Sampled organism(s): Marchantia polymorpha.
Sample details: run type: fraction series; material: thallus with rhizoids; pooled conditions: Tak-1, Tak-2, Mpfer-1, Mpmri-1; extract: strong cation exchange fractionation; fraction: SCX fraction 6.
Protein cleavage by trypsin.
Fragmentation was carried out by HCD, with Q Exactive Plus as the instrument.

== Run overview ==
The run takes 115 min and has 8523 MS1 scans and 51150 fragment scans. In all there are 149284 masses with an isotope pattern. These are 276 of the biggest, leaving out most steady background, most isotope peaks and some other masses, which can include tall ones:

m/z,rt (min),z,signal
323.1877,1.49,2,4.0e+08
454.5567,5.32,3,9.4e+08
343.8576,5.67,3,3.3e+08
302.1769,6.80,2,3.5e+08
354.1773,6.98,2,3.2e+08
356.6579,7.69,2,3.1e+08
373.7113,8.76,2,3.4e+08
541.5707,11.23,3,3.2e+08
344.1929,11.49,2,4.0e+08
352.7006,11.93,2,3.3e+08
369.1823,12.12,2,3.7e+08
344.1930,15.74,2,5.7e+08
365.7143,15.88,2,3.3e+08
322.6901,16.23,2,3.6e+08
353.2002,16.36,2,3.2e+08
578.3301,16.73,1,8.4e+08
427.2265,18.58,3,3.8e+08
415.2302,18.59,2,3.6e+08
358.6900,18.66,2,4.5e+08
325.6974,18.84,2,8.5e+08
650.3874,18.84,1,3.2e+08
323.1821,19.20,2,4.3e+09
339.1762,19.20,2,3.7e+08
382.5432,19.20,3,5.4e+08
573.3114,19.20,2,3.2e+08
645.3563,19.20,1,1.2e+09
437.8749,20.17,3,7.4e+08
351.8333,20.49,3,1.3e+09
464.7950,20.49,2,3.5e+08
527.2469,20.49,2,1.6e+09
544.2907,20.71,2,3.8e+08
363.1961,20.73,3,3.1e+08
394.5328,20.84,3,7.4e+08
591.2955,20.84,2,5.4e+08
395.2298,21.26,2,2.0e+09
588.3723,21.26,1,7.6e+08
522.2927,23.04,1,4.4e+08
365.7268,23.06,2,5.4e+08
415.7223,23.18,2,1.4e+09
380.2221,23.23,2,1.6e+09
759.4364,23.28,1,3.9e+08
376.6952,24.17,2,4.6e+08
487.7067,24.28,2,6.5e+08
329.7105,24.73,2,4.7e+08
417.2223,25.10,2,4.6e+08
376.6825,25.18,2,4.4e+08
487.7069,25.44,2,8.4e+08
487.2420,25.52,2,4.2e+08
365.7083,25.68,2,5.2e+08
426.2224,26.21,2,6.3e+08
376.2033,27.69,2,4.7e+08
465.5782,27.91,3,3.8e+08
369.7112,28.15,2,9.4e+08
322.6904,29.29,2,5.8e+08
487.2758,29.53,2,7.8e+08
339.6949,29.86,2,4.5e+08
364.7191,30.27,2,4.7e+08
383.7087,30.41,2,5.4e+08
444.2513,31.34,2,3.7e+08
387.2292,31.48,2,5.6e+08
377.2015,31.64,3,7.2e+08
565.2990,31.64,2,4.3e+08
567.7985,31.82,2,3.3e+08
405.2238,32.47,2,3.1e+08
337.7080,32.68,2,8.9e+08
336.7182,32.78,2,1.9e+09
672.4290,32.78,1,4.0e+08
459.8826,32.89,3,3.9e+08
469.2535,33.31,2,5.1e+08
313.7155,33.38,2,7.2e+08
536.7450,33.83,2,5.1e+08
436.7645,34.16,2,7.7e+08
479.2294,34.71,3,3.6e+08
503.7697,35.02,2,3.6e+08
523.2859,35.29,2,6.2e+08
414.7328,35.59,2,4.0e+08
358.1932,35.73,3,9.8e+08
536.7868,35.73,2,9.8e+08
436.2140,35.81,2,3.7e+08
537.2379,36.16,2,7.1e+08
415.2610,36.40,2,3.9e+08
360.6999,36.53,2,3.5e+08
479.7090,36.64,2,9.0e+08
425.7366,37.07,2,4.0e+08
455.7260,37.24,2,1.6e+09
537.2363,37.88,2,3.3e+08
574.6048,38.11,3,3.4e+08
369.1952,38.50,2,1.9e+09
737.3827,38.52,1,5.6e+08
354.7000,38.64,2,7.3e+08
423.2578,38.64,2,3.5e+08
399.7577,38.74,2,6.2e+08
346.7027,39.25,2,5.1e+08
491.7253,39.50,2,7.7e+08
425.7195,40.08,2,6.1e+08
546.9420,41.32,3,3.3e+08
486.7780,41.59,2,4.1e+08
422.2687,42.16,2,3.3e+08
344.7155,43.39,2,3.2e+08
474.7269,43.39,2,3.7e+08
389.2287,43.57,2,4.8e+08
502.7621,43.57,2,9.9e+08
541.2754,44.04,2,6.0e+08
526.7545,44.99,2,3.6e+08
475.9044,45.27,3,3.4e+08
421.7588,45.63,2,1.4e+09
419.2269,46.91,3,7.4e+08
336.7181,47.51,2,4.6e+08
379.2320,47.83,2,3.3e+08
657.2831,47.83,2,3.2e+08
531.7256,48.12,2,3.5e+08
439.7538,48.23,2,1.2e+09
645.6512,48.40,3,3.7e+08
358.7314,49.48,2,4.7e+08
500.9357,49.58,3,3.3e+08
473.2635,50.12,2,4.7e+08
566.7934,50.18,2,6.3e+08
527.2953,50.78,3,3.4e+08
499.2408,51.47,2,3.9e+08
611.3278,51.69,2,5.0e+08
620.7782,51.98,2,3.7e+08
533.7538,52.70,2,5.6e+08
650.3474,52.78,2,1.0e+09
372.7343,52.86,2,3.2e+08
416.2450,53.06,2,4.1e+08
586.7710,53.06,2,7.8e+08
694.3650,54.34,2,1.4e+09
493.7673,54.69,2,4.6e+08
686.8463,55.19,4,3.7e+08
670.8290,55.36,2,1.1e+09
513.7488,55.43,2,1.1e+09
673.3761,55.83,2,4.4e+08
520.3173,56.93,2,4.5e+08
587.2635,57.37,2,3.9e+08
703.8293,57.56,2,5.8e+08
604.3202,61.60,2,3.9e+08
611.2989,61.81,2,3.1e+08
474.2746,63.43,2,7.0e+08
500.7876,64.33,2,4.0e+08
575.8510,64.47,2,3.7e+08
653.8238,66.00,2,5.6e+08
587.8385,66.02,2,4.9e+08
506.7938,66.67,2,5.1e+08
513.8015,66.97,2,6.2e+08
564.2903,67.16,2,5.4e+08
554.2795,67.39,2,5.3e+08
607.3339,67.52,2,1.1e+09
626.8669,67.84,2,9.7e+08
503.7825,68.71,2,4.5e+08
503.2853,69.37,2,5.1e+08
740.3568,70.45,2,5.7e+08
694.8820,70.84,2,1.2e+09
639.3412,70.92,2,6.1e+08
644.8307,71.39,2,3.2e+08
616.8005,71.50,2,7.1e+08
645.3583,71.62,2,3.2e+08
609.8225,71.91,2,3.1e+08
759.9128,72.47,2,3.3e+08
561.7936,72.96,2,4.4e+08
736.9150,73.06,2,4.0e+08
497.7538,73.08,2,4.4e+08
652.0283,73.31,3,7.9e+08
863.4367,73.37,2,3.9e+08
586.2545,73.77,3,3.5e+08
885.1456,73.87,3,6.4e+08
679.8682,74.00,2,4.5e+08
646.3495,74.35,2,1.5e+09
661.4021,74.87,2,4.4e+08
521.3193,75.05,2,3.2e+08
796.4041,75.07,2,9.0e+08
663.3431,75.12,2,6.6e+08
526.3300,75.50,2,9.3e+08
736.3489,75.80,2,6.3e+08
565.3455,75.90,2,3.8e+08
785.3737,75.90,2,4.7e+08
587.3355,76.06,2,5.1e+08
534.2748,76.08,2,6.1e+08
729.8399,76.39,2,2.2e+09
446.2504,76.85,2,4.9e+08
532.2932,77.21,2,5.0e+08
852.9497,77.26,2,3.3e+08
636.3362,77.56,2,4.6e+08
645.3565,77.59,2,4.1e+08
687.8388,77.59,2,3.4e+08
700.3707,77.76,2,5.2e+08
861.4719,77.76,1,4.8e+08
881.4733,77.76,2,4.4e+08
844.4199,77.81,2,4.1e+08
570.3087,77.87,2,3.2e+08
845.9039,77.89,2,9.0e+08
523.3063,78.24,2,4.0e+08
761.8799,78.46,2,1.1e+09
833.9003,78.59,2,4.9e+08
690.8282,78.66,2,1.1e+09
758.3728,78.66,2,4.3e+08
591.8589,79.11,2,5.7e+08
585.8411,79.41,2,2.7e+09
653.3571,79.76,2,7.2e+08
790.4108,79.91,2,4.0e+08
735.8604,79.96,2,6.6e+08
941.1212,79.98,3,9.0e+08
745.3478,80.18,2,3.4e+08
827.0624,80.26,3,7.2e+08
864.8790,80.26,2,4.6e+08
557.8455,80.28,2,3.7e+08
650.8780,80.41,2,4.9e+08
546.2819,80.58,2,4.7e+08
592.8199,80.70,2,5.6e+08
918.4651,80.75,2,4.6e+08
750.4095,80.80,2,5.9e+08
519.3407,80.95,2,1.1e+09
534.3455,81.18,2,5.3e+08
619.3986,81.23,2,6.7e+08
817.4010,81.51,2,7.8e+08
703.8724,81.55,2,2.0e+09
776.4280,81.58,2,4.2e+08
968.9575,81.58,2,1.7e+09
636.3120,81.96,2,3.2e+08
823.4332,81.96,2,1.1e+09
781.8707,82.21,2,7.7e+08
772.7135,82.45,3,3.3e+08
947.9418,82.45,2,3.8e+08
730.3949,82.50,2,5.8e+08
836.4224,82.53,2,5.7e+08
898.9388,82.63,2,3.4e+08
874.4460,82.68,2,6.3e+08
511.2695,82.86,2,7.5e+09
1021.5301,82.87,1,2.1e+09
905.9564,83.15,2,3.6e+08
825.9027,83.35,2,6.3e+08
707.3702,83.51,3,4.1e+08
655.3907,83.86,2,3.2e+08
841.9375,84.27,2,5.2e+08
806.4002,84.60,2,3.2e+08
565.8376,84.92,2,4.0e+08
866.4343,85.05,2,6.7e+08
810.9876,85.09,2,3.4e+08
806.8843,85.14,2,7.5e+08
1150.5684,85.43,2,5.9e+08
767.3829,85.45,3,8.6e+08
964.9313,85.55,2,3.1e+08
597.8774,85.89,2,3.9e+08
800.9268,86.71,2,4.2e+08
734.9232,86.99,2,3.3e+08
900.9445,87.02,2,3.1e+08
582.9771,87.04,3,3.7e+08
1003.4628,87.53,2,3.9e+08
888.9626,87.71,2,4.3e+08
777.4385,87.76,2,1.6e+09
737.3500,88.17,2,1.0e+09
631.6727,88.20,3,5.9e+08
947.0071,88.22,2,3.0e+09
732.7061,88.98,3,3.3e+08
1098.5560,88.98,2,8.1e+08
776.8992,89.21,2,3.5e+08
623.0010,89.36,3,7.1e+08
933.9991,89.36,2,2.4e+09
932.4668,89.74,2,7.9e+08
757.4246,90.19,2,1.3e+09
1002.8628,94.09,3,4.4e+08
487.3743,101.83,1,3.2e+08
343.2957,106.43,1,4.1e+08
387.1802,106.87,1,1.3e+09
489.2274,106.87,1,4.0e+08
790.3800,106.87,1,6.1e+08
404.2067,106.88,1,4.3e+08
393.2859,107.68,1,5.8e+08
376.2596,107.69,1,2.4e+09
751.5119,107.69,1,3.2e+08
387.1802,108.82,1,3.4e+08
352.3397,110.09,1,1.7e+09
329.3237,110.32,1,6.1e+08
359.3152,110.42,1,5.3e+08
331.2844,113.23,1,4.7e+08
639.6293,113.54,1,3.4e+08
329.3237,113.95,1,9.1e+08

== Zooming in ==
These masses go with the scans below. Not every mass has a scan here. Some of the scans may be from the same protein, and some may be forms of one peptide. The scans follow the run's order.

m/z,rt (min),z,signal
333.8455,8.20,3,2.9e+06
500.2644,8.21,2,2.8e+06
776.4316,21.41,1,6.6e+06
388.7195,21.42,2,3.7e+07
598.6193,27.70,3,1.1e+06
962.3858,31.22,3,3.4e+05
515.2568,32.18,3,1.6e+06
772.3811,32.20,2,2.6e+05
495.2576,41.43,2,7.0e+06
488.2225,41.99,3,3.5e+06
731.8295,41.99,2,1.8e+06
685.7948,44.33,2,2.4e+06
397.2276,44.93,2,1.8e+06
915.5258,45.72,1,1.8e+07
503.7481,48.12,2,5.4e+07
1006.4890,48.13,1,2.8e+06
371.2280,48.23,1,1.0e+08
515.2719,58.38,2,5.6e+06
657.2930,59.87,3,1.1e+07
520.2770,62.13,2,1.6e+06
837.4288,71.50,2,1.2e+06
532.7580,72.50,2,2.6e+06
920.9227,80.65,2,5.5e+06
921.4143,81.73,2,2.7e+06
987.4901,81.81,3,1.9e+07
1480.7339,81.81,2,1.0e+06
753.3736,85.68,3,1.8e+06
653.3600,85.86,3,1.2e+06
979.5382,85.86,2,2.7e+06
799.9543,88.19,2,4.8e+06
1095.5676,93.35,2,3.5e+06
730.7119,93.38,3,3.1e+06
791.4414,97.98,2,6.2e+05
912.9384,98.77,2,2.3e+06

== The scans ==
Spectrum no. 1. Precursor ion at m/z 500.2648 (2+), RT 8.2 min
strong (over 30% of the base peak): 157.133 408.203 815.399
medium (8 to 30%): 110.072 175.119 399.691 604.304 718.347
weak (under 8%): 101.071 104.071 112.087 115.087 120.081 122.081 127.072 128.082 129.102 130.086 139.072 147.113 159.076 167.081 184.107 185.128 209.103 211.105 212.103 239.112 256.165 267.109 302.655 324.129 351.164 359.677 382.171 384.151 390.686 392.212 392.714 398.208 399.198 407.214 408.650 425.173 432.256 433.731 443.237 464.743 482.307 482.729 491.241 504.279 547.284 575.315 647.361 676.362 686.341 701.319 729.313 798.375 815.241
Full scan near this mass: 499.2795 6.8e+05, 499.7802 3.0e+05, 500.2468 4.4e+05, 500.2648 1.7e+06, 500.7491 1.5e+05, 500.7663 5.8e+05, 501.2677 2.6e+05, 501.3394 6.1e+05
Explained peaks: y1 175.119, y3 432.256, y4 547.284, y5 604.304, y5^2 302.655, y6 718.347, y6^2 359.677, y7 815.399, y7^2 408.203, y8^2 464.743, b2 185.128, y6-17 701.319, y6-17^2 351.164, y7-17 798.375, y7-18^2 399.198, y7-17^2 399.691, a2 157.133, int. PN-28 184.107, int. PN 212.103, int. PNGD 384.151, immonium R-17 112.087
Peptide: AIPNGDKER, almost certain
From: Pectinesterase (AXG93_2931s1060, A0A176VVN6)

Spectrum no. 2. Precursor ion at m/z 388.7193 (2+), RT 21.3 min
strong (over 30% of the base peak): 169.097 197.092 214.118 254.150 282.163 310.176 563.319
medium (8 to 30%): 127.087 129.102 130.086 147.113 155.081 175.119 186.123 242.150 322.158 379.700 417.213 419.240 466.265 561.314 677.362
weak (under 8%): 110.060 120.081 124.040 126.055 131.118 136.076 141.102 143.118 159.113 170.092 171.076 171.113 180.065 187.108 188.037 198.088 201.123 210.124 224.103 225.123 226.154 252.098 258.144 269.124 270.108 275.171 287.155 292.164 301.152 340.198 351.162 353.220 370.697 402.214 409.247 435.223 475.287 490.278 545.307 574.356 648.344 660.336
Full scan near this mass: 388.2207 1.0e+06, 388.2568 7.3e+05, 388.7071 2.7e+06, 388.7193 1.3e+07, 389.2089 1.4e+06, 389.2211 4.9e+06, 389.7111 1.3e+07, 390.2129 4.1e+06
Explained peaks: y1 147.113, y2 310.176, y3 409.247, y4 466.265, y5 563.319, y5^2 282.163, y6 677.362, b2 214.118, y1-18 129.102, y1-17 130.086, y2-18 292.164, y4-17^2 225.123, y6-17 660.336, b2-17 197.092, b4-17 351.162, a2 186.123, int. PG-28 127.087, int. PG 155.081, int. PGV 254.150, int. NPG 269.124, int. PGVY 417.213, immonium Y 136.076
Peptide: VNPGVYK, almost certain
From: Pectinesterase (AXG93_2931s1060, A0A176VVN6)

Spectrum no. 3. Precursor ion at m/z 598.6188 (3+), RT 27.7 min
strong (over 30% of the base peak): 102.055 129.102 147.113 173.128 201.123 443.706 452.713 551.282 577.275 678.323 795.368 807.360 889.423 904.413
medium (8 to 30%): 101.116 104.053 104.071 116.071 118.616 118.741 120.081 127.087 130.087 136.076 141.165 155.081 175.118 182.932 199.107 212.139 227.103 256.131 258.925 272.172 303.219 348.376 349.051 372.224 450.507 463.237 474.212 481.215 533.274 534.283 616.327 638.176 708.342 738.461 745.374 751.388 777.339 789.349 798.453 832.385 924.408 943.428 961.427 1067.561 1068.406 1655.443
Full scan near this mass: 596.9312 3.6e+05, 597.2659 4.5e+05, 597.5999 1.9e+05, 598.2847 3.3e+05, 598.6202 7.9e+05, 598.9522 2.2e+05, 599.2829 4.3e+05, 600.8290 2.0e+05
Explained peaks: y1 147.113, y5 463.237, y6 577.275, y7 678.323, y8 807.360, y9 904.413, y9^2 452.713, y10 961.427, y10^2 481.215, b6 616.327, b7 745.374, b9 889.423, y1-18 129.102, y1-17 130.087, y8-18 789.349, y9-18^2 443.706, y10-18 943.428, immonium E 102.055, immonium M 104.053
Peptide: KLGESTESGPETNGGAMK as its M+1 isotope, almost certain
From: Uncharacterized protein (AXG93_2018s1470, A0A176WCS6)

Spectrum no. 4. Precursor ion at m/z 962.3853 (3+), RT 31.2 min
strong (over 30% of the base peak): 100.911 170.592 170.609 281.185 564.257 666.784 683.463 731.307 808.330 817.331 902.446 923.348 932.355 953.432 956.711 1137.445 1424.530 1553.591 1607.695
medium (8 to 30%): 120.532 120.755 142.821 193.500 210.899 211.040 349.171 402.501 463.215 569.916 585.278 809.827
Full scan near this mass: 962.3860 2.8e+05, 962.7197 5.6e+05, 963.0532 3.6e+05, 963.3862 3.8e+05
Explained peaks: y3 349.171, y4 463.215, y5 564.257, y7 808.330, y8 923.348, y10 1137.445, y13 1424.530, y14 1553.591, b11^2 666.784, b12^2 731.307, b14^2 817.331, b16^2 932.355, precursor-17^3 956.711
Peptide: KKNEMEAEQDEEGDDDVDDETNDSK, highly likely
From: Chromatin target of PRMT1 protein C-terminal domain-containing protein (AXG93_319s1080, A0A176W5R1)

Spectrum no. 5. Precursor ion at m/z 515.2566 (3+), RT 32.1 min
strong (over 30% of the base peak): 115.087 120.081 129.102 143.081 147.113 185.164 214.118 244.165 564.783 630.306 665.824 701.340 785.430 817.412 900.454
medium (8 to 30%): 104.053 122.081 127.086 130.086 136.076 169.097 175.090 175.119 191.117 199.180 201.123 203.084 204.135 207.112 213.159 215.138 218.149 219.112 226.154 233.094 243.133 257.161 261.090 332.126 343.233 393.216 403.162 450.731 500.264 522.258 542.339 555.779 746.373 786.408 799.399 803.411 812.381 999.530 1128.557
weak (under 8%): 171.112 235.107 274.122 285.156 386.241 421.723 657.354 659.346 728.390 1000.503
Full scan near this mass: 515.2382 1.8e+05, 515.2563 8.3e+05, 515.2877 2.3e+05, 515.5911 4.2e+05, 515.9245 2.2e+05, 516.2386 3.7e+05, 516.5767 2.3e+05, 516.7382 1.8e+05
Explained peaks: y1 147.113, y2 218.149, y4 386.241, y5 542.339, y8 785.430, y8^2 393.216, y9 900.454, y9^2 450.731, y10 999.530, y10^2 500.264, y11 1128.557, y11^2 564.783, y12^2 630.306, y13^2 665.824, y14^2 701.340, b2 143.081, b3 214.118, b4 285.156, y1-18 129.102, y1-17 130.086, y2-17 201.123, y11-18^2 555.779, a2 115.087, a4 257.161, int. PA 169.097, int. AM-28 175.090, int. AM 203.084, int. ME-28 233.094, int. ME 261.090, int. AAM 274.122, int. AME 332.126, int. AAME 403.162, immonium M 104.053
Peptide: AAAAMEVDGADRPAAK, almost certain
From: Signal recognition particle subunit SRP68 (Mp_1g14730, A0AAF6AQ81)

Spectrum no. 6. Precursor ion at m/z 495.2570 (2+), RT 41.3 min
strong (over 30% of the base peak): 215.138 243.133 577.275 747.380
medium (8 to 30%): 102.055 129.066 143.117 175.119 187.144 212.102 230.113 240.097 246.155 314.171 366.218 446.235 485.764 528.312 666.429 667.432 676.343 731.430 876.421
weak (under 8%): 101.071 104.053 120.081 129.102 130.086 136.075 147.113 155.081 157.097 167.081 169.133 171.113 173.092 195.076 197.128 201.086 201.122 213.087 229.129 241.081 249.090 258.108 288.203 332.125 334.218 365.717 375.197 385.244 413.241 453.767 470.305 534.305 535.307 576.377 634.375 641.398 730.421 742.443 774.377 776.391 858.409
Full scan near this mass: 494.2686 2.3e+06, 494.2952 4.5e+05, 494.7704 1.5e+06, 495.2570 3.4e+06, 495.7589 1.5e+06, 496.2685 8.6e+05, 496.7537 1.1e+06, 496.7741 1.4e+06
Explained peaks: y1 175.119, y2 246.155, y3 375.197, y4 446.235, y5 577.275, y6 676.343, y7 747.380, y8 876.421, b2 243.133, b3 314.171, b4 413.241, y2-17 229.129, y8-18 858.409, a2 215.138, a4 385.244, int. AV-28 143.117, int. AV 171.113, int. EA-28 173.092, int. EA 201.086, int. MAE 332.125, immonium E 102.055, immonium M 104.053
Peptide: LEAVMAEAR, almost certain
From: Signal recognition particle subunit SRP68 (Mp_1g14730, A0AAF6AQ81)

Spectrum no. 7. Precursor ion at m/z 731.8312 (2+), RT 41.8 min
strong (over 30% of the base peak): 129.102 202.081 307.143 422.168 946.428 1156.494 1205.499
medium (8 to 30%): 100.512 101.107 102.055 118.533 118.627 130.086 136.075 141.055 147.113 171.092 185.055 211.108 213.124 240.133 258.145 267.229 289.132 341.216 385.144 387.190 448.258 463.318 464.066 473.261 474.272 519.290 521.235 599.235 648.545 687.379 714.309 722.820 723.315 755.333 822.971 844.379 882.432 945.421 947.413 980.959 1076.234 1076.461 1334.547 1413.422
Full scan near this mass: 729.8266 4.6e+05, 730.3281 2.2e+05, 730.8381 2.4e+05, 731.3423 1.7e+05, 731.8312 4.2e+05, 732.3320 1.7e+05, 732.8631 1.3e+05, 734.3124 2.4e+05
Explained peaks: y1 147.113, y2 307.143, y3 422.168, y4 521.235, y6 755.333, y9 1076.461, y10 1205.499, y11 1334.547, b2 258.145, b3 387.190, b10 1156.494, y1-18 129.102, y1-17 130.086, y2-18 289.132, b2-18 240.133, a1 101.107, precursor-18^2 722.820, precursor-17^2 723.315, immonium E 102.055, immonium Y 136.075
Peptide: KEETGYSFVDC[Carbamidomethyl]K, almost certain
From: Pectinesterase (AXG93_2931s1060, A0A176VVN6)

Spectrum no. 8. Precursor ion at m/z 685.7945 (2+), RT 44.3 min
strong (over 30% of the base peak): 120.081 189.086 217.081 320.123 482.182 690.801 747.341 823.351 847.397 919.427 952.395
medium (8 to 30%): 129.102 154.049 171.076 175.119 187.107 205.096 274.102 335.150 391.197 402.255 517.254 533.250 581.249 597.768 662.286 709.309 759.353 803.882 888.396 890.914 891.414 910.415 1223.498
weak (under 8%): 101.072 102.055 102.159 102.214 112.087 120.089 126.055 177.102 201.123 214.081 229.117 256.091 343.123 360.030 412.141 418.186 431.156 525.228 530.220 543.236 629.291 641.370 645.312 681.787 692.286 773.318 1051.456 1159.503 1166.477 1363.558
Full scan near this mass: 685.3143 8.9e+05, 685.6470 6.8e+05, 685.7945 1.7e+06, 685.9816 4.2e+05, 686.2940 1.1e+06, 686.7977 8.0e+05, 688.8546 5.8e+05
Explained peaks: y1 175.119, y2 335.150, y3 482.182, y4 581.249, y5 709.309, y6 823.351, y7 952.395, y8 1051.456, y9 1166.477, y10 1223.498, b2 205.096, b3 320.123, b6 662.286, y3-64 418.186, y4-64 517.254, y5-64 645.312, y5-17 692.286, y6-64 759.353, y7-64 888.396, y10-64 1159.503, b5-18 530.220, b7-17 773.318, a2 177.102, immonium Q 101.072, immonium E 102.055, immonium R-17 112.087, immonium F 120.081
Peptide: FGDVENQVM[Oxidation]C[Carbamidomethyl]R, almost certain
From: Signal recognition particle subunit SRP68 (Mp_1g14730, A0AAF6AQ81)

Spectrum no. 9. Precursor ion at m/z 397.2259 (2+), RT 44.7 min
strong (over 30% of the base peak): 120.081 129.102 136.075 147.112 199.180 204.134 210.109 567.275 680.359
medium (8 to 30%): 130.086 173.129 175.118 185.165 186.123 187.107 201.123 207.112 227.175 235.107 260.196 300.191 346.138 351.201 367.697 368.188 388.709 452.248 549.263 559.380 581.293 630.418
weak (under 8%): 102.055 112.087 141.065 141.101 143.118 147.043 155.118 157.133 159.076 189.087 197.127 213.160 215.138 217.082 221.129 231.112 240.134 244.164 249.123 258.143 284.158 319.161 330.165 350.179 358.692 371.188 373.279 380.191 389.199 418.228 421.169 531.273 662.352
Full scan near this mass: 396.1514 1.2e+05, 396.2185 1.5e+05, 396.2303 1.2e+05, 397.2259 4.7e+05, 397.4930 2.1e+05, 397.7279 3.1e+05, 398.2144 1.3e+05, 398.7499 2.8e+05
Explained peaks: y1 147.112, y2 204.134, y3 351.201, y4 452.248, y5 567.275, y6 680.359, b2 227.175, y1-18 129.102, y1-17 130.086, y2-18 186.123, y2-17 187.107, y5-18 549.263, y6-18 662.352, a2 199.180, precursor-17^2 388.709, int. DT-28 189.087, int. DT 217.082, int. TF-28 221.129, int. TF-18 231.112, int. TF 249.123, int. IDT 330.165, int. DTFG 421.169, immonium F 120.081
Peptide: LIDTFGK, almost certain
From: Pentacotripeptide-repeat region of PRORP domain-containing protein (AXG93_2752s1890, A0A176VUS6)

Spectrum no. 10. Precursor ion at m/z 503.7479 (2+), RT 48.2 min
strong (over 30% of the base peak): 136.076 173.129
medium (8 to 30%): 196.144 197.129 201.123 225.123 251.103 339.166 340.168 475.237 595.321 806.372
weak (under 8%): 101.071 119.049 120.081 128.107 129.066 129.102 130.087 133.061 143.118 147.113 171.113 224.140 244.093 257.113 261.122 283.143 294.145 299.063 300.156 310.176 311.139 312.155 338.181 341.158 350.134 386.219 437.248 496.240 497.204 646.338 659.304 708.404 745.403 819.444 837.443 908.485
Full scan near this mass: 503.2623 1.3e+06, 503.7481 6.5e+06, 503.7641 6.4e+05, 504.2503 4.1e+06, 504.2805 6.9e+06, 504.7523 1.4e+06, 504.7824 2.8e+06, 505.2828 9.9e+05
Explained peaks: y1 147.113, y2 310.176, y4 496.240, y5 659.304, y6 806.372, b2 201.123, y1-18 129.102, y1-17 130.087, a2 173.129, int. FY-28 283.143, int. FY 311.139, int. YGE 350.134, int. FYGE 497.204, immonium F 120.081, immonium Y 136.076
Peptide: TVFYGEYK, almost certain
From: Pectinesterase (AXG93_2931s1060, A0A176VVN6)
Probable second peptide in the scan: VAELGTVYR (2+, m/z 504.28): b2 171.113, b3 300.156, y2 338.181, y3 437.248, y5 595.321, y6 708.404, y7 837.443, y8 908.485

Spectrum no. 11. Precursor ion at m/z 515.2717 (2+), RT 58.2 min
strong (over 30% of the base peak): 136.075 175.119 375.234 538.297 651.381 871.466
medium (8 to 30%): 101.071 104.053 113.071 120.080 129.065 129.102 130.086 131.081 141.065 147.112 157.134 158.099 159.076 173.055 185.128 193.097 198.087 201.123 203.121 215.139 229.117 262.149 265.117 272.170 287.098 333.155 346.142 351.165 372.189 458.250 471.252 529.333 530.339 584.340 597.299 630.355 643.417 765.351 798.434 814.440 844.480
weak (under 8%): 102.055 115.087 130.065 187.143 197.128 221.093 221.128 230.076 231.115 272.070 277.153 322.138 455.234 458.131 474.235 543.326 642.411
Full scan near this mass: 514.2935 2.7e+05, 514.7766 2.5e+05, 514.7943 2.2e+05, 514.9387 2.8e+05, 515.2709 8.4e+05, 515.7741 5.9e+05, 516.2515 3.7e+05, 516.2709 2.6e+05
Explained peaks: y1 175.119, y2 262.149, y3 375.234, y4 538.297, y5 651.381, y6 814.440, y7 871.466, b2 159.076, b2-18 141.065, b3-18 198.087, b5-18 474.235, a2 131.081, int. GY-28 193.097, int. LS 201.123, int. GY 221.093, int. YL 277.153, int. TGY 322.138, immonium Y 136.075
Peptide: GTGYLYLSR, almost certain
From: Pectinesterase (AXG93_2931s1060, A0A176VVN6)

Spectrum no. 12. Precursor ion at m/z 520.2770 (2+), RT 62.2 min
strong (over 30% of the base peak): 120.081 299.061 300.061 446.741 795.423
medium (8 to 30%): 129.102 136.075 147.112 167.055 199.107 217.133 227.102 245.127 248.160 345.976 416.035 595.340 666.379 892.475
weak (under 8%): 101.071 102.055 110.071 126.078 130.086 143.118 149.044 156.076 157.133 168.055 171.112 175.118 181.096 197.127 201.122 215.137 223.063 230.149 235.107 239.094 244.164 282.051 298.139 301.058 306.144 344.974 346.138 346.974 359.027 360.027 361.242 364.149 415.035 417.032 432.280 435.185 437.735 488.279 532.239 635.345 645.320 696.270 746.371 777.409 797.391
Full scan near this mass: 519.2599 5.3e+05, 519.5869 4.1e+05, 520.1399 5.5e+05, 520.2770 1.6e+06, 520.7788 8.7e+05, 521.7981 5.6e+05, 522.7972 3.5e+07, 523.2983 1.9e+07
Explained peaks: y1 147.112, y2 248.160, y3 361.242, y4 432.280, y5 595.340, y6 666.379, y7 795.423, y8 892.475, y8^2 446.741, b2 245.127, y1-18 129.102, y1-17 130.086, y2-18 230.149, y7-18 777.409, y8-18^2 437.735, a2 217.133, int. LT-18 197.127, int. PE-28 199.107, int. LT 215.137, int. PE 227.102, int. AY 235.107, int. PEA 298.139, int. AYA 306.144, int. EAY-18 346.138, int. EAY 364.149, int. EAYA 435.185, int. PEAYA 532.239, int. PEAYAL 645.320, immonium E 102.055, immonium F 120.081, immonium Y 136.075
Peptide: FPEAYALTK, almost certain
From: Signal recognition particle subunit SRP68 (Mp_1g14730, A0AAF6AQ81)

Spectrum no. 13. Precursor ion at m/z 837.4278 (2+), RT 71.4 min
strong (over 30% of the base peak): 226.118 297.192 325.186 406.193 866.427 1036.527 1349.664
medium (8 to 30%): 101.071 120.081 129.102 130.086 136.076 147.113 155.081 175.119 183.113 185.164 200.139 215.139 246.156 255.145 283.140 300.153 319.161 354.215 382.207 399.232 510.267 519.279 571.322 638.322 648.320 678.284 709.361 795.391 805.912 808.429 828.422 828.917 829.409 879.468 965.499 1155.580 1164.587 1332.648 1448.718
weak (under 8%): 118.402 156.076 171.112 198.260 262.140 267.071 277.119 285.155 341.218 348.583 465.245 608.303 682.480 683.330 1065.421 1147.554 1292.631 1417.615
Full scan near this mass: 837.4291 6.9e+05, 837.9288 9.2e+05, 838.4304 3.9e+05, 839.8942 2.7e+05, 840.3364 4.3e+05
Explained peaks: y1 147.113, y2 262.140, y3 319.161, y4 406.193, y5 519.279, y6 648.320, y7 795.391, y8 866.427, y9 965.499, y10 1036.527, y11 1164.587, y12 1292.631, y13 1349.664, y14 1448.718, b2 155.081, b3 226.118, b4 325.186, b5 382.207, b6 510.267, b7 638.322, b8 709.361, b9 808.429, b10 879.468, b12 1155.580, y1-18 129.102, y1-17 130.086, y11-17 1147.554, y13-17 1332.648, a4 297.192, a5 354.215, precursor-18^2 828.422, precursor-17^2 828.917, int. AV 171.112, int. FE 277.119, int. VGQ 285.155, immonium Q 101.071, immonium F 120.081
Peptide: PGAVGQQAVAFEISGDK, almost certain
From: Pectinesterase (AXG93_2931s1060, A0A176VVN6)

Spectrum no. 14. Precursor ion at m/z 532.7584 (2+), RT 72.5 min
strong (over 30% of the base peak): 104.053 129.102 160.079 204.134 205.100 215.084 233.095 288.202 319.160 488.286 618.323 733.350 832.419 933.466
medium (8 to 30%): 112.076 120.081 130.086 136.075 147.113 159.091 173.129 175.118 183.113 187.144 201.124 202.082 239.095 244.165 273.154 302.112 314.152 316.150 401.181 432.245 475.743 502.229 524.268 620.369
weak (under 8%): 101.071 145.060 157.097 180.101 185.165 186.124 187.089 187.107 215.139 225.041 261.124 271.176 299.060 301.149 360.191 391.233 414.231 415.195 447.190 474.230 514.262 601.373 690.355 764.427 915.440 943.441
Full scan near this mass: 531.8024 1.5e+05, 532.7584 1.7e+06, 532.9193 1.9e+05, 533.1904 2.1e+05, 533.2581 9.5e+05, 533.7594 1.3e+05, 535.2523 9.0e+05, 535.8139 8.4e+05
Explained peaks: y1 147.113, y2 204.134, y3 319.160, y4 432.245, y5 618.323, y6 733.350, y7 832.419, y8 933.466, b2 233.095, b4 447.190, y1-18 129.102, y1-17 130.086, y2-18 186.124, y2-17 187.107, y3-18 301.149, y4-18 414.231, b2-18 215.084, b3-18 314.152, a2 205.100, int. TV-28 173.129, int. TV-18 183.113, int. TV 201.124, int. DW 302.112, int. TVD 316.150, int. VDW 401.181, int. DWI 415.195, int. TVDW 502.229, int. VDWI 514.262, immonium M 104.053, immonium W 159.091
Peptide: MTVDWIDGK, almost certain
From: Pectinesterase (AXG93_2931s1060, A0A176VVN6)

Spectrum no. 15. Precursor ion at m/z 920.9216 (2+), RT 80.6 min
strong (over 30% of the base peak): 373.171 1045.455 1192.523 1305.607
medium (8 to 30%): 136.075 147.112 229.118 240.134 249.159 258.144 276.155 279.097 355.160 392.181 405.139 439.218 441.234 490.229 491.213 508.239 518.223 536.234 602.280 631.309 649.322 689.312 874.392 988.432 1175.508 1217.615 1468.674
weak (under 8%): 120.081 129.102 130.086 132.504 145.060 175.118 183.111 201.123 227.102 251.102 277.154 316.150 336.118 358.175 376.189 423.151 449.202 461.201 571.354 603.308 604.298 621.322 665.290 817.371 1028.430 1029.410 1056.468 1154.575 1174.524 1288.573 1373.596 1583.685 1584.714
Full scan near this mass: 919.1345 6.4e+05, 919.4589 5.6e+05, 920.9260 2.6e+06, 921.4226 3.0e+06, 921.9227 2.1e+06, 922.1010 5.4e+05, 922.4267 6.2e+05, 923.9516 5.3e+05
Explained peaks: y1 147.112, y2 276.155, y3 439.218, y4 602.280, y5 689.312, y6 817.371, y7 874.392, y8 988.432, y9 1045.455, y10 1192.523, y11 1305.607, y12 1468.674, y13 1583.685, b2 145.060, b3 258.144, b4 373.171, b5 536.234, b6 649.322, y1-18 129.102, y1-17 130.086, y9-17 1028.430, y10-17 1175.508, y11-17 1288.573, b3-18 240.134, b4-18 355.160, b5-18 518.223, b6-18 631.309, a5 508.239, a6 621.322, int. SI-18 183.111, int. SI 201.123, int. ID 229.118, int. YI-28 249.159, int. SY 251.102, int. YI 277.154, int. DY 279.097, int. SID 316.150, int. IDY 392.181, immonium F 120.081, immonium Y 136.075
Peptide: GSIDYIFGNGQSYYEK, almost certain
From: Pectinesterase (AXG93_2931s1060, A0A176VVN6)

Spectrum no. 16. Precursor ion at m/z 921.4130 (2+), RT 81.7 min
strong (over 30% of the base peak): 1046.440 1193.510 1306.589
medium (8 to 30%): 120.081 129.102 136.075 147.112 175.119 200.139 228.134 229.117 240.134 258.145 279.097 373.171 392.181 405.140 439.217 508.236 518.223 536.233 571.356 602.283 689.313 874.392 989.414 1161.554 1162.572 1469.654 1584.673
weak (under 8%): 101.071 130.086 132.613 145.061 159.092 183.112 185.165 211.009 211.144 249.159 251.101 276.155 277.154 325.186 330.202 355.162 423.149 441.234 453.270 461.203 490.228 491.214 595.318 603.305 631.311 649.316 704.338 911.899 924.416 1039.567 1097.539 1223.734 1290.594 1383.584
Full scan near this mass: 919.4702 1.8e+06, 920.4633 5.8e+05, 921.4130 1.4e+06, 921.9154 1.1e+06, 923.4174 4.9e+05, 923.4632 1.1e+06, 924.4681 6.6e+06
Against scan 15, the neutral mass is about 0.98 Da heavier. Shared peaks include scan 15's b5, b6, y1, y2, y3, y4, y5 and y7. Moved by the same mass: scan 15's y8 to 989.414, y9 to 1046.440, y10 to 1193.510, y11 to 1306.589, y12 to 1469.654.
Explained peaks: y1 147.112, y2 276.155, y3 439.217, y4 602.283, y5 689.313, y7 874.392, y8 989.414, y9 1046.440, y10 1193.510, y11 1306.589, y12 1469.654, y13 1584.673, b2 145.061, b3 258.145, b4 373.171, b5 536.233, b6 649.316, y1-18 129.102, y1-17 130.086, b3-18 240.134, b4-18 355.162, b5-18 518.223, b6-18 631.311, a5 508.236, int. ID 229.117, int. YI-28 249.159, int. SY 251.101, int. YI 277.154, int. DY 279.097, int. IDY 392.181, immonium Q 101.071, immonium F 120.081, immonium Y 136.075
Peptide: GSIDYIFGN[Deamidated]GQSYYEK, almost certain
From: Pectinesterase (AXG93_2931s1060, A0A176VVN6)

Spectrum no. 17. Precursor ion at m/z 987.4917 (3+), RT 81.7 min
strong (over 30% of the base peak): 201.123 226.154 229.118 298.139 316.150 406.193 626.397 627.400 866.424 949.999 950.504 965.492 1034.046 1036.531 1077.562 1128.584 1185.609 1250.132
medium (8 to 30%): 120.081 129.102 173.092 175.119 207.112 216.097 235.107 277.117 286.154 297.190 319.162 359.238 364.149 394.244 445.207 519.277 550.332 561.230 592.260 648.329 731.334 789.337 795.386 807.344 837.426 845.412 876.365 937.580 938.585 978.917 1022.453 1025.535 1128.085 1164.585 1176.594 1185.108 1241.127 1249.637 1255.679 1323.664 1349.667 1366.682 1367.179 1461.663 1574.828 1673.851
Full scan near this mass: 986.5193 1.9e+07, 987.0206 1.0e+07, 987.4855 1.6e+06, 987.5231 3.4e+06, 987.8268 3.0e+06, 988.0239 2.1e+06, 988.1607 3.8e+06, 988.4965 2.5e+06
Relative to scan 13, the neutral mass is about 1286.61 Da heavier. The peaks in common include scan 13's y4, y5, y7, y8, y9, y10, y11 and y13.
Explained peaks: y3 319.162, y4 406.193, y5 519.277, y7 795.386, y8 866.424, y9 965.492, y10 1036.531, y11 1164.585, y13 1349.667, y17 1673.851, y17^2 837.426, y19^2 949.999, y21^2 1034.046, y22^2 1077.562, y23^2 1128.085, y24^2 1185.108, y25^2 1249.637, y27^2 1366.682, b2 229.118, b3 316.150, b5 592.260, b7 807.344, y1-18 129.102, y21-17^2 1025.535, y24-17^2 1176.594, b3-18 298.139, b4-18 445.207, b7-18 789.337, b8-18 876.365, a2 201.123, int. SF-28 207.112, int. NT 216.097, int. PK 226.154, int. SF 235.107, int. FE 277.117, int. APK 297.190, int. SFE 364.149, int. PAPK 394.244, int. PKPGAV 550.332, immonium F 120.081, y19^2 M+1 950.504, y23^2 M+1 1128.584, y24^2 M+1 1185.609, y25^2 M+1 1250.132, y27^2 M+1 1367.179
Peptide: DISFENTSPAPKPGAVGQQAVAFEISGDK, almost certain
From: Pectinesterase (AXG93_2931s1060, A0A176VVN6)

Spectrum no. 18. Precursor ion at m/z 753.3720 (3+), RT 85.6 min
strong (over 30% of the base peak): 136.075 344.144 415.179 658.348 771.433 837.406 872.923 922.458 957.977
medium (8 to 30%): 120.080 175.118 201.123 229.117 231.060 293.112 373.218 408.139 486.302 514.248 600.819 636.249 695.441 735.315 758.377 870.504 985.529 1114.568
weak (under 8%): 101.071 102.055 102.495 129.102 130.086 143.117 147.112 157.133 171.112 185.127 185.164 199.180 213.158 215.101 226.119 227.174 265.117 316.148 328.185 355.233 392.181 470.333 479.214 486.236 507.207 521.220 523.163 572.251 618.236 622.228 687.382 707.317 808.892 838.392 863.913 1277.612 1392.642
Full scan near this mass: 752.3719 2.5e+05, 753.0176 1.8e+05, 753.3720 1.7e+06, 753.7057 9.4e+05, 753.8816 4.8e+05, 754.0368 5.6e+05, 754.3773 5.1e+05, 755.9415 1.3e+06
Explained peaks: y1 175.118, y6 687.382, y10^2 600.819, y13^2 758.377, y14^2 808.892, y15^2 837.406, y16^2 872.923, y17^2 922.458, y18^2 957.977, b2 231.060, b3 344.144, b4 415.179, b5 514.248, y16-18^2 863.913, a3 316.148, int. AV-28 143.117, int. LA-28 157.133, int. AV 171.112, int. LA 185.127, int. DL-28 201.123, int. DV 215.101, int. DL 229.117, int. LAVA 355.233, immonium E 102.055
Peptide: DDLAVAGTAEDVREELNGLDR, almost certain
From: Signal recognition particle subunit SRP68 (Mp_1g14730, A0AAF6AQ81)

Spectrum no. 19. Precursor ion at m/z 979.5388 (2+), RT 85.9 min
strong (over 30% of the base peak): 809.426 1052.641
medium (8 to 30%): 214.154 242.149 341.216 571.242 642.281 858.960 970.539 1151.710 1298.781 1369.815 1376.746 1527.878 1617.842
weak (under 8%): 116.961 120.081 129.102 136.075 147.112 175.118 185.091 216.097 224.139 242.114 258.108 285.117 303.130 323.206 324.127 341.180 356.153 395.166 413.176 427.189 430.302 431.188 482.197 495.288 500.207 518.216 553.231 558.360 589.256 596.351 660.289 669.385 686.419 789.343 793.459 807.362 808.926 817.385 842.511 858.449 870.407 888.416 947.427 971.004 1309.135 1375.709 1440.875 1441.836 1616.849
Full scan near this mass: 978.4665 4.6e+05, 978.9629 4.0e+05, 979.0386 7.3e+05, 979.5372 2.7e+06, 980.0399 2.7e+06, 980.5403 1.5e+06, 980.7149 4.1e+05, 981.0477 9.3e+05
Explained peaks: y1 147.112, y4 430.302, y6 558.360, y7 686.419, y9 842.511, y11 1052.641, y12 1151.710, y13 1298.781, y14 1369.815, y16 1527.878, b3 216.097, b4 303.130, b6 431.188, b7 518.216, b8 589.256, b9 660.289, b10 807.362, y1-18 129.102, y7-17 669.385, b4-18 285.117, b6-18 413.176, b7-18 500.207, b8-18 571.242, b9-18 642.281, b10-18 789.343, b11-18 888.416, precursor-18^2 970.539, int. AGI 242.149, int. PLGVQ 495.288, immonium F 120.081
Peptide: GSASGASAAFVPLGVQGAGILK, almost certain
From: Chromatin target of PRMT1 protein C-terminal domain-containing protein (AXG93_319s1080, A0A176W5R1)

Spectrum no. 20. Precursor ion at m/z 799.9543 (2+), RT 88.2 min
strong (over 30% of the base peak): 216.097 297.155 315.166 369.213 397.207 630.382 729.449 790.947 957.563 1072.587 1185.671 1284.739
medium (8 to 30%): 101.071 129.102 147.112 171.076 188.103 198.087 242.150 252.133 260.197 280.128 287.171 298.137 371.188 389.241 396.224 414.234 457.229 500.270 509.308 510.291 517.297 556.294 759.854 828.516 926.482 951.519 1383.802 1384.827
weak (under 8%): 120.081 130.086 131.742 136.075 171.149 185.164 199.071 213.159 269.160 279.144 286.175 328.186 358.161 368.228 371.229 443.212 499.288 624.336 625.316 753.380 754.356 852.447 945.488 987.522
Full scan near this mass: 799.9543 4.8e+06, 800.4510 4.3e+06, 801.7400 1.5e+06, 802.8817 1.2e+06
Explained peaks: y1 147.112, y2 260.197, y3 389.241, y4 517.297, y5 630.382, y6 729.449, y7 828.516, y8 957.563, y9 1072.587, y10 1185.671, y11 1284.739, y12 1383.802, b2 216.097, b3 315.166, b4 414.234, y1-18 129.102, y1-17 130.086, y3-18 371.229, y4-18 499.288, y4-17 500.270, b2-18 198.087, b2-17 199.071, b3-18 297.155, b3-17 298.137, b4-18 396.224, b4-17 397.207, b5-18 509.308, b5-17 510.291, b6-18 624.336, b6-17 625.316, b7-18 753.380, b7-17 754.356, b8-18 852.447, b9-18 951.519, a1 101.071, a2 188.103, a3 287.171, precursor-18^2 790.947, int. VL-28 185.164, int. VL 213.159, int. LQ 242.150, int. SVV 286.175, int. VLD 328.186, int. LDE 358.161, int. DEVV 443.212, int. VLDE 457.229
Peptide: QSVVLDEVVLQELK, almost certain
From: Signal recognition particle subunit SRP68 (Mp_1g14730, A0AAF6AQ81)

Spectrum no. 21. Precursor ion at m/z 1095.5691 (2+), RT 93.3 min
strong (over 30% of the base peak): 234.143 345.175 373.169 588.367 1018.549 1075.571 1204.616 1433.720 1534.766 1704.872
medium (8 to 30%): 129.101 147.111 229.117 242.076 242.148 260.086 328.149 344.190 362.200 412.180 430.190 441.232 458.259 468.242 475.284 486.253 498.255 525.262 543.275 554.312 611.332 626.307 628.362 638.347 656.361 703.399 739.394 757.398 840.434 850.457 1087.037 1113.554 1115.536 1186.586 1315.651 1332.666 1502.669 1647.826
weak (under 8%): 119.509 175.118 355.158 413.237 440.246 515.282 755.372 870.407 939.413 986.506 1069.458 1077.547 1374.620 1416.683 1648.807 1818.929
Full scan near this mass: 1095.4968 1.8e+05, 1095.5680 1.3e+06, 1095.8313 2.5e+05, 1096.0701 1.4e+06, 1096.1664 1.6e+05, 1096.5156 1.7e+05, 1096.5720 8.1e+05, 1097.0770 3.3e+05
Explained peaks: y1 147.111, y2 234.143, y3 362.200, y4 475.284, y5 588.367, y6 703.399, y7 850.457, y9 1018.549, y10 1075.571, y11 1204.616, y12 1332.666, y13 1433.720, y14 1534.766, y15 1647.826, y16 1704.872, b3 260.086, b4 373.169, b5 486.253, b6 543.275, b7 656.361, b8 757.398, b10 986.506, b11 1115.536, y1-18 129.101, y3-18 344.190, y3-17 345.175, y4-17 458.259, y11-18 1186.586, y12-17 1315.651, y13-17 1416.683, b3-18 242.076, b4-18 355.158, b5-18 468.242, b6-18 525.262, b7-18 638.347, b8-18 739.394, b9-18 840.434, a6 515.282, a7 628.362, precursor-17^2 1087.037, int. DL 229.117, int. LQ 242.148, int. QEGP 412.180
Peptide: GSDLLGLTTQEGPAFDLLQSK, almost certain
From: Signal recognition particle subunit SRP68 (Mp_1g14730, A0AAF6AQ81)

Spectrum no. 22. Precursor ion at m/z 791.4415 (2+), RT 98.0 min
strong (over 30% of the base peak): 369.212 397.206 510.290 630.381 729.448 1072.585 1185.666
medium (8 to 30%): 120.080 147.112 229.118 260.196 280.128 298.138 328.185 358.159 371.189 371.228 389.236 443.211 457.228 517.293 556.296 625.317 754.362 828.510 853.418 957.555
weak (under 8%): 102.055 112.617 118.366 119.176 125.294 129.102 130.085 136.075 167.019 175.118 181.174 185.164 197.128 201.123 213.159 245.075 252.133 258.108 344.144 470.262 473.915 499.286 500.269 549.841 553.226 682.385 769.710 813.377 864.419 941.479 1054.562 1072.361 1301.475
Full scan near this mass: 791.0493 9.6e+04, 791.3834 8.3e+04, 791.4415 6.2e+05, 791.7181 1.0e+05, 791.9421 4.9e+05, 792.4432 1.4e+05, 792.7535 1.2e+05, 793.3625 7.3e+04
Relative to scan 20, the neutral mass is about 17.03 Da lighter. Shared peaks include that scan's y3, y4, y5, y6, y7, y8, y9 and y10. Moved by the same mass: scan 20's b3 to 298.138, b4 to 397.206.
Explained peaks: y1 147.112, y2 260.196, y3 389.236, y4 517.293, y5 630.381, y6 729.448, y7 828.510, y8 957.555, y9 1072.585, y10 1185.666, b3 298.138, b4 397.206, b5 510.290, b6 625.317, b7 754.362, b8 853.418, y1-18 129.102, y1-17 130.085, y3-18 371.228, y4-18 499.286, y4-17 500.269, b3-18 280.128, a4 369.212, int. VL-28 185.164, int. LD-28 201.123, int. VL 213.159, int. LD 229.118, int. DE 245.075, int. QE 258.108, int. VLD 328.185, int. DEV 344.144, int. LDE 358.159, int. LQE 371.189, int. DEVV 443.211, int. VLDE 457.228, int. VLQE 470.262, immonium E 102.055
Peptide: [Gln->pyro-Glu]-QSVVLDEVVLQELK, almost certain
From: Signal recognition particle subunit SRP68 (Mp_1g14730, A0AAF6AQ81)

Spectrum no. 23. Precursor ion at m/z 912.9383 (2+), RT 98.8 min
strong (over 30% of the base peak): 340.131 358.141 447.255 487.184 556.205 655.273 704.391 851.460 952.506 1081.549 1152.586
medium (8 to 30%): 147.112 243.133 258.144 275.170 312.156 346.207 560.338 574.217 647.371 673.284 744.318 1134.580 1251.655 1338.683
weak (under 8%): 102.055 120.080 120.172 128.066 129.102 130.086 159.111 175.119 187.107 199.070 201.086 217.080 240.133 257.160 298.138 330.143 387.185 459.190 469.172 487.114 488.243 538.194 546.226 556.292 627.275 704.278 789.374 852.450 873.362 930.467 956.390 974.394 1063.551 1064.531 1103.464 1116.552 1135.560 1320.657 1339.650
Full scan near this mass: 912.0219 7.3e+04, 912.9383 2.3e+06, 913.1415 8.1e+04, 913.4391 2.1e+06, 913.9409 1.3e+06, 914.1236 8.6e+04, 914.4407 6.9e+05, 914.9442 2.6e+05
Explained peaks: y1 147.112, y2 275.170, y3 346.207, y4 447.255, y5 560.338, y6 647.371, y7 704.391, y8 851.460, y9 952.506, y10 1081.549, y11 1152.586, y12 1251.655, y13 1338.683, b3 358.141, b4 487.184, b5 574.217, b6 673.284, b7 744.318, b8 873.362, y1-18 129.102, y1-17 130.086, y2-18 257.160, y2-17 258.144, y10-17 1064.531, y11-18 1134.580, y11-17 1135.560, b3-18 340.131, b4-18 469.172, b5-18 556.205, b6-18 655.273, b10-18 1103.464, a3 330.143, a4 459.190, int. SV-28 159.111, int. SV 187.107, int. ES-18 199.070, int. AE 201.086, int. ES 217.080, int. LE 243.133, int. ESVA 387.185, immonium E 102.055, immonium F 120.080
Peptide: C[Pyro-carbamidomethyl]TLESVAETFGSLTAQK, more likely than not
From: Pectinesterase (AXG93_2931s1060, A0A176VVN6), if the peptide is right

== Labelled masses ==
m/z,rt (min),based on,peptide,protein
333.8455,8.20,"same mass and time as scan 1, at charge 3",AIPNGDKER,Pectinesterase (A0A176VVN6)
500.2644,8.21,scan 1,AIPNGDKER,Pectinesterase (A0A176VVN6)
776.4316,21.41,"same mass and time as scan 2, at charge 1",VNPGVYK,Pectinesterase (A0A176VVN6)
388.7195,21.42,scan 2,VNPGVYK,Pectinesterase (A0A176VVN6)
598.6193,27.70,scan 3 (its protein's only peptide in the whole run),KLGESTESGPETNGGAMK as its M+1 isotope,Uncharacterized protein (A0A176WCS6) (rests on one peptide)
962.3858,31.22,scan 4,KKNEMEAEQDEEGDDDVDDETNDSK,Chromatin target of PRMT1 protein C-terminal domain-containing protein (A0A176W5R1)
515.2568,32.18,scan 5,AAAAMEVDGADRPAAK,Signal recognition particle subunit SRP68 (A0AAF6AQ81)
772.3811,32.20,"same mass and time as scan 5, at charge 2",AAAAMEVDGADRPAAK,Signal recognition particle subunit SRP68 (A0AAF6AQ81)
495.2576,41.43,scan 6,LEAVMAEAR,Signal recognition particle subunit SRP68 (A0AAF6AQ81)
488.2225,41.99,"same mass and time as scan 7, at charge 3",KEETGYSFVDC[Carbamidomethyl]K,Pectinesterase (A0A176VVN6)
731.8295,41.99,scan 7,KEETGYSFVDC[Carbamidomethyl]K,Pectinesterase (A0A176VVN6)
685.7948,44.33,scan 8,FGDVENQVM[Oxidation]C[Carbamidomethyl]R,Signal recognition particle subunit SRP68 (A0AAF6AQ81)
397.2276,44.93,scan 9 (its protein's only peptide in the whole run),LIDTFGK,Pentacotripeptide-repeat region of PRORP domain-containing protein (A0A176VUS6) (rests on one peptide)
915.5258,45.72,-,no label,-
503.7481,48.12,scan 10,TVFYGEYK,Pectinesterase (A0A176VVN6)
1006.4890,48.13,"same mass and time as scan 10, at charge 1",TVFYGEYK,Pectinesterase (A0A176VVN6)
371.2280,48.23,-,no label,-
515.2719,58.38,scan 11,GTGYLYLSR,Pectinesterase (A0A176VVN6)
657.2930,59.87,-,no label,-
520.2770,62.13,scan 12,FPEAYALTK,Signal recognition particle subunit SRP68 (A0AAF6AQ81)
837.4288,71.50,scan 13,PGAVGQQAVAFEISGDK,Pectinesterase (A0A176VVN6)
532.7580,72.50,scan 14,MTVDWIDGK,Pectinesterase (A0A176VVN6)
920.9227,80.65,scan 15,GSIDYIFGNGQSYYEK,Pectinesterase (A0A176VVN6)
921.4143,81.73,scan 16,GSIDYIFGN[Deamidated]GQSYYEK,Pectinesterase (A0A176VVN6)
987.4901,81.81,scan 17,DISFENTSPAPKPGAVGQQAVAFEISGDK,Pectinesterase (A0A176VVN6)
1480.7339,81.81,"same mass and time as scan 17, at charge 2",DISFENTSPAPKPGAVGQQAVAFEISGDK,Pectinesterase (A0A176VVN6)
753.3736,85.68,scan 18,DDLAVAGTAEDVREELNGLDR,Signal recognition particle subunit SRP68 (A0AAF6AQ81)
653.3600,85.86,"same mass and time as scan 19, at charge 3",GSASGASAAFVPLGVQGAGILK,Chromatin target of PRMT1 protein C-terminal domain-containing protein (A0A176W5R1)
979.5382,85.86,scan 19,GSASGASAAFVPLGVQGAGILK,Chromatin target of PRMT1 protein C-terminal domain-containing protein (A0A176W5R1)
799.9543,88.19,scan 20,QSVVLDEVVLQELK,Signal recognition particle subunit SRP68 (A0AAF6AQ81)
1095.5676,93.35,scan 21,GSDLLGLTTQEGPAFDLLQSK,Signal recognition particle subunit SRP68 (A0AAF6AQ81)
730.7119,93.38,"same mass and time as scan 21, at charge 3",GSDLLGLTTQEGPAFDLLQSK,Signal recognition particle subunit SRP68 (A0AAF6AQ81)
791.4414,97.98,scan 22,[Gln->pyro-Glu]-QSVVLDEVVLQELK,Signal recognition particle subunit SRP68 (A0AAF6AQ81)
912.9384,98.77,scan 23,C[Pyro-carbamidomethyl]TLESVAETFGSLTAQK (uncertain),"Pectinesterase (A0A176VVN6), if the peptide is right"

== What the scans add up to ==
- Scans 1, 2, 7, 10, 11, 13, 14, 15, 16 and 17: 9 peptides of Pectinesterase (AXG93_2931s1060, A0A176VVN6). These scans cover residues 100-108, 113-119, 172-200, 231-246, 268-279, 282-290, 325-332 and 359-367 of its 375 residues. Scan 23 may belong here too.
- Scans 4 and 19: 2 peptides of Chromatin target of PRMT1 protein C-terminal domain-containing protein (AXG93_319s1080, A0A176W5R1). These scans cover residues 77-98 and 171-195 of its 353 residues.
- Scans 5, 6, 8, 12, 18, 20, 21 and 22: 7 peptides of Signal recognition particle subunit SRP68 (Mp_1g14730, A0AAF6AQ81). These scans cover residues 2-17, 184-194, 218-247, 316-336, 442-450 and 465-478 of its 601 residues.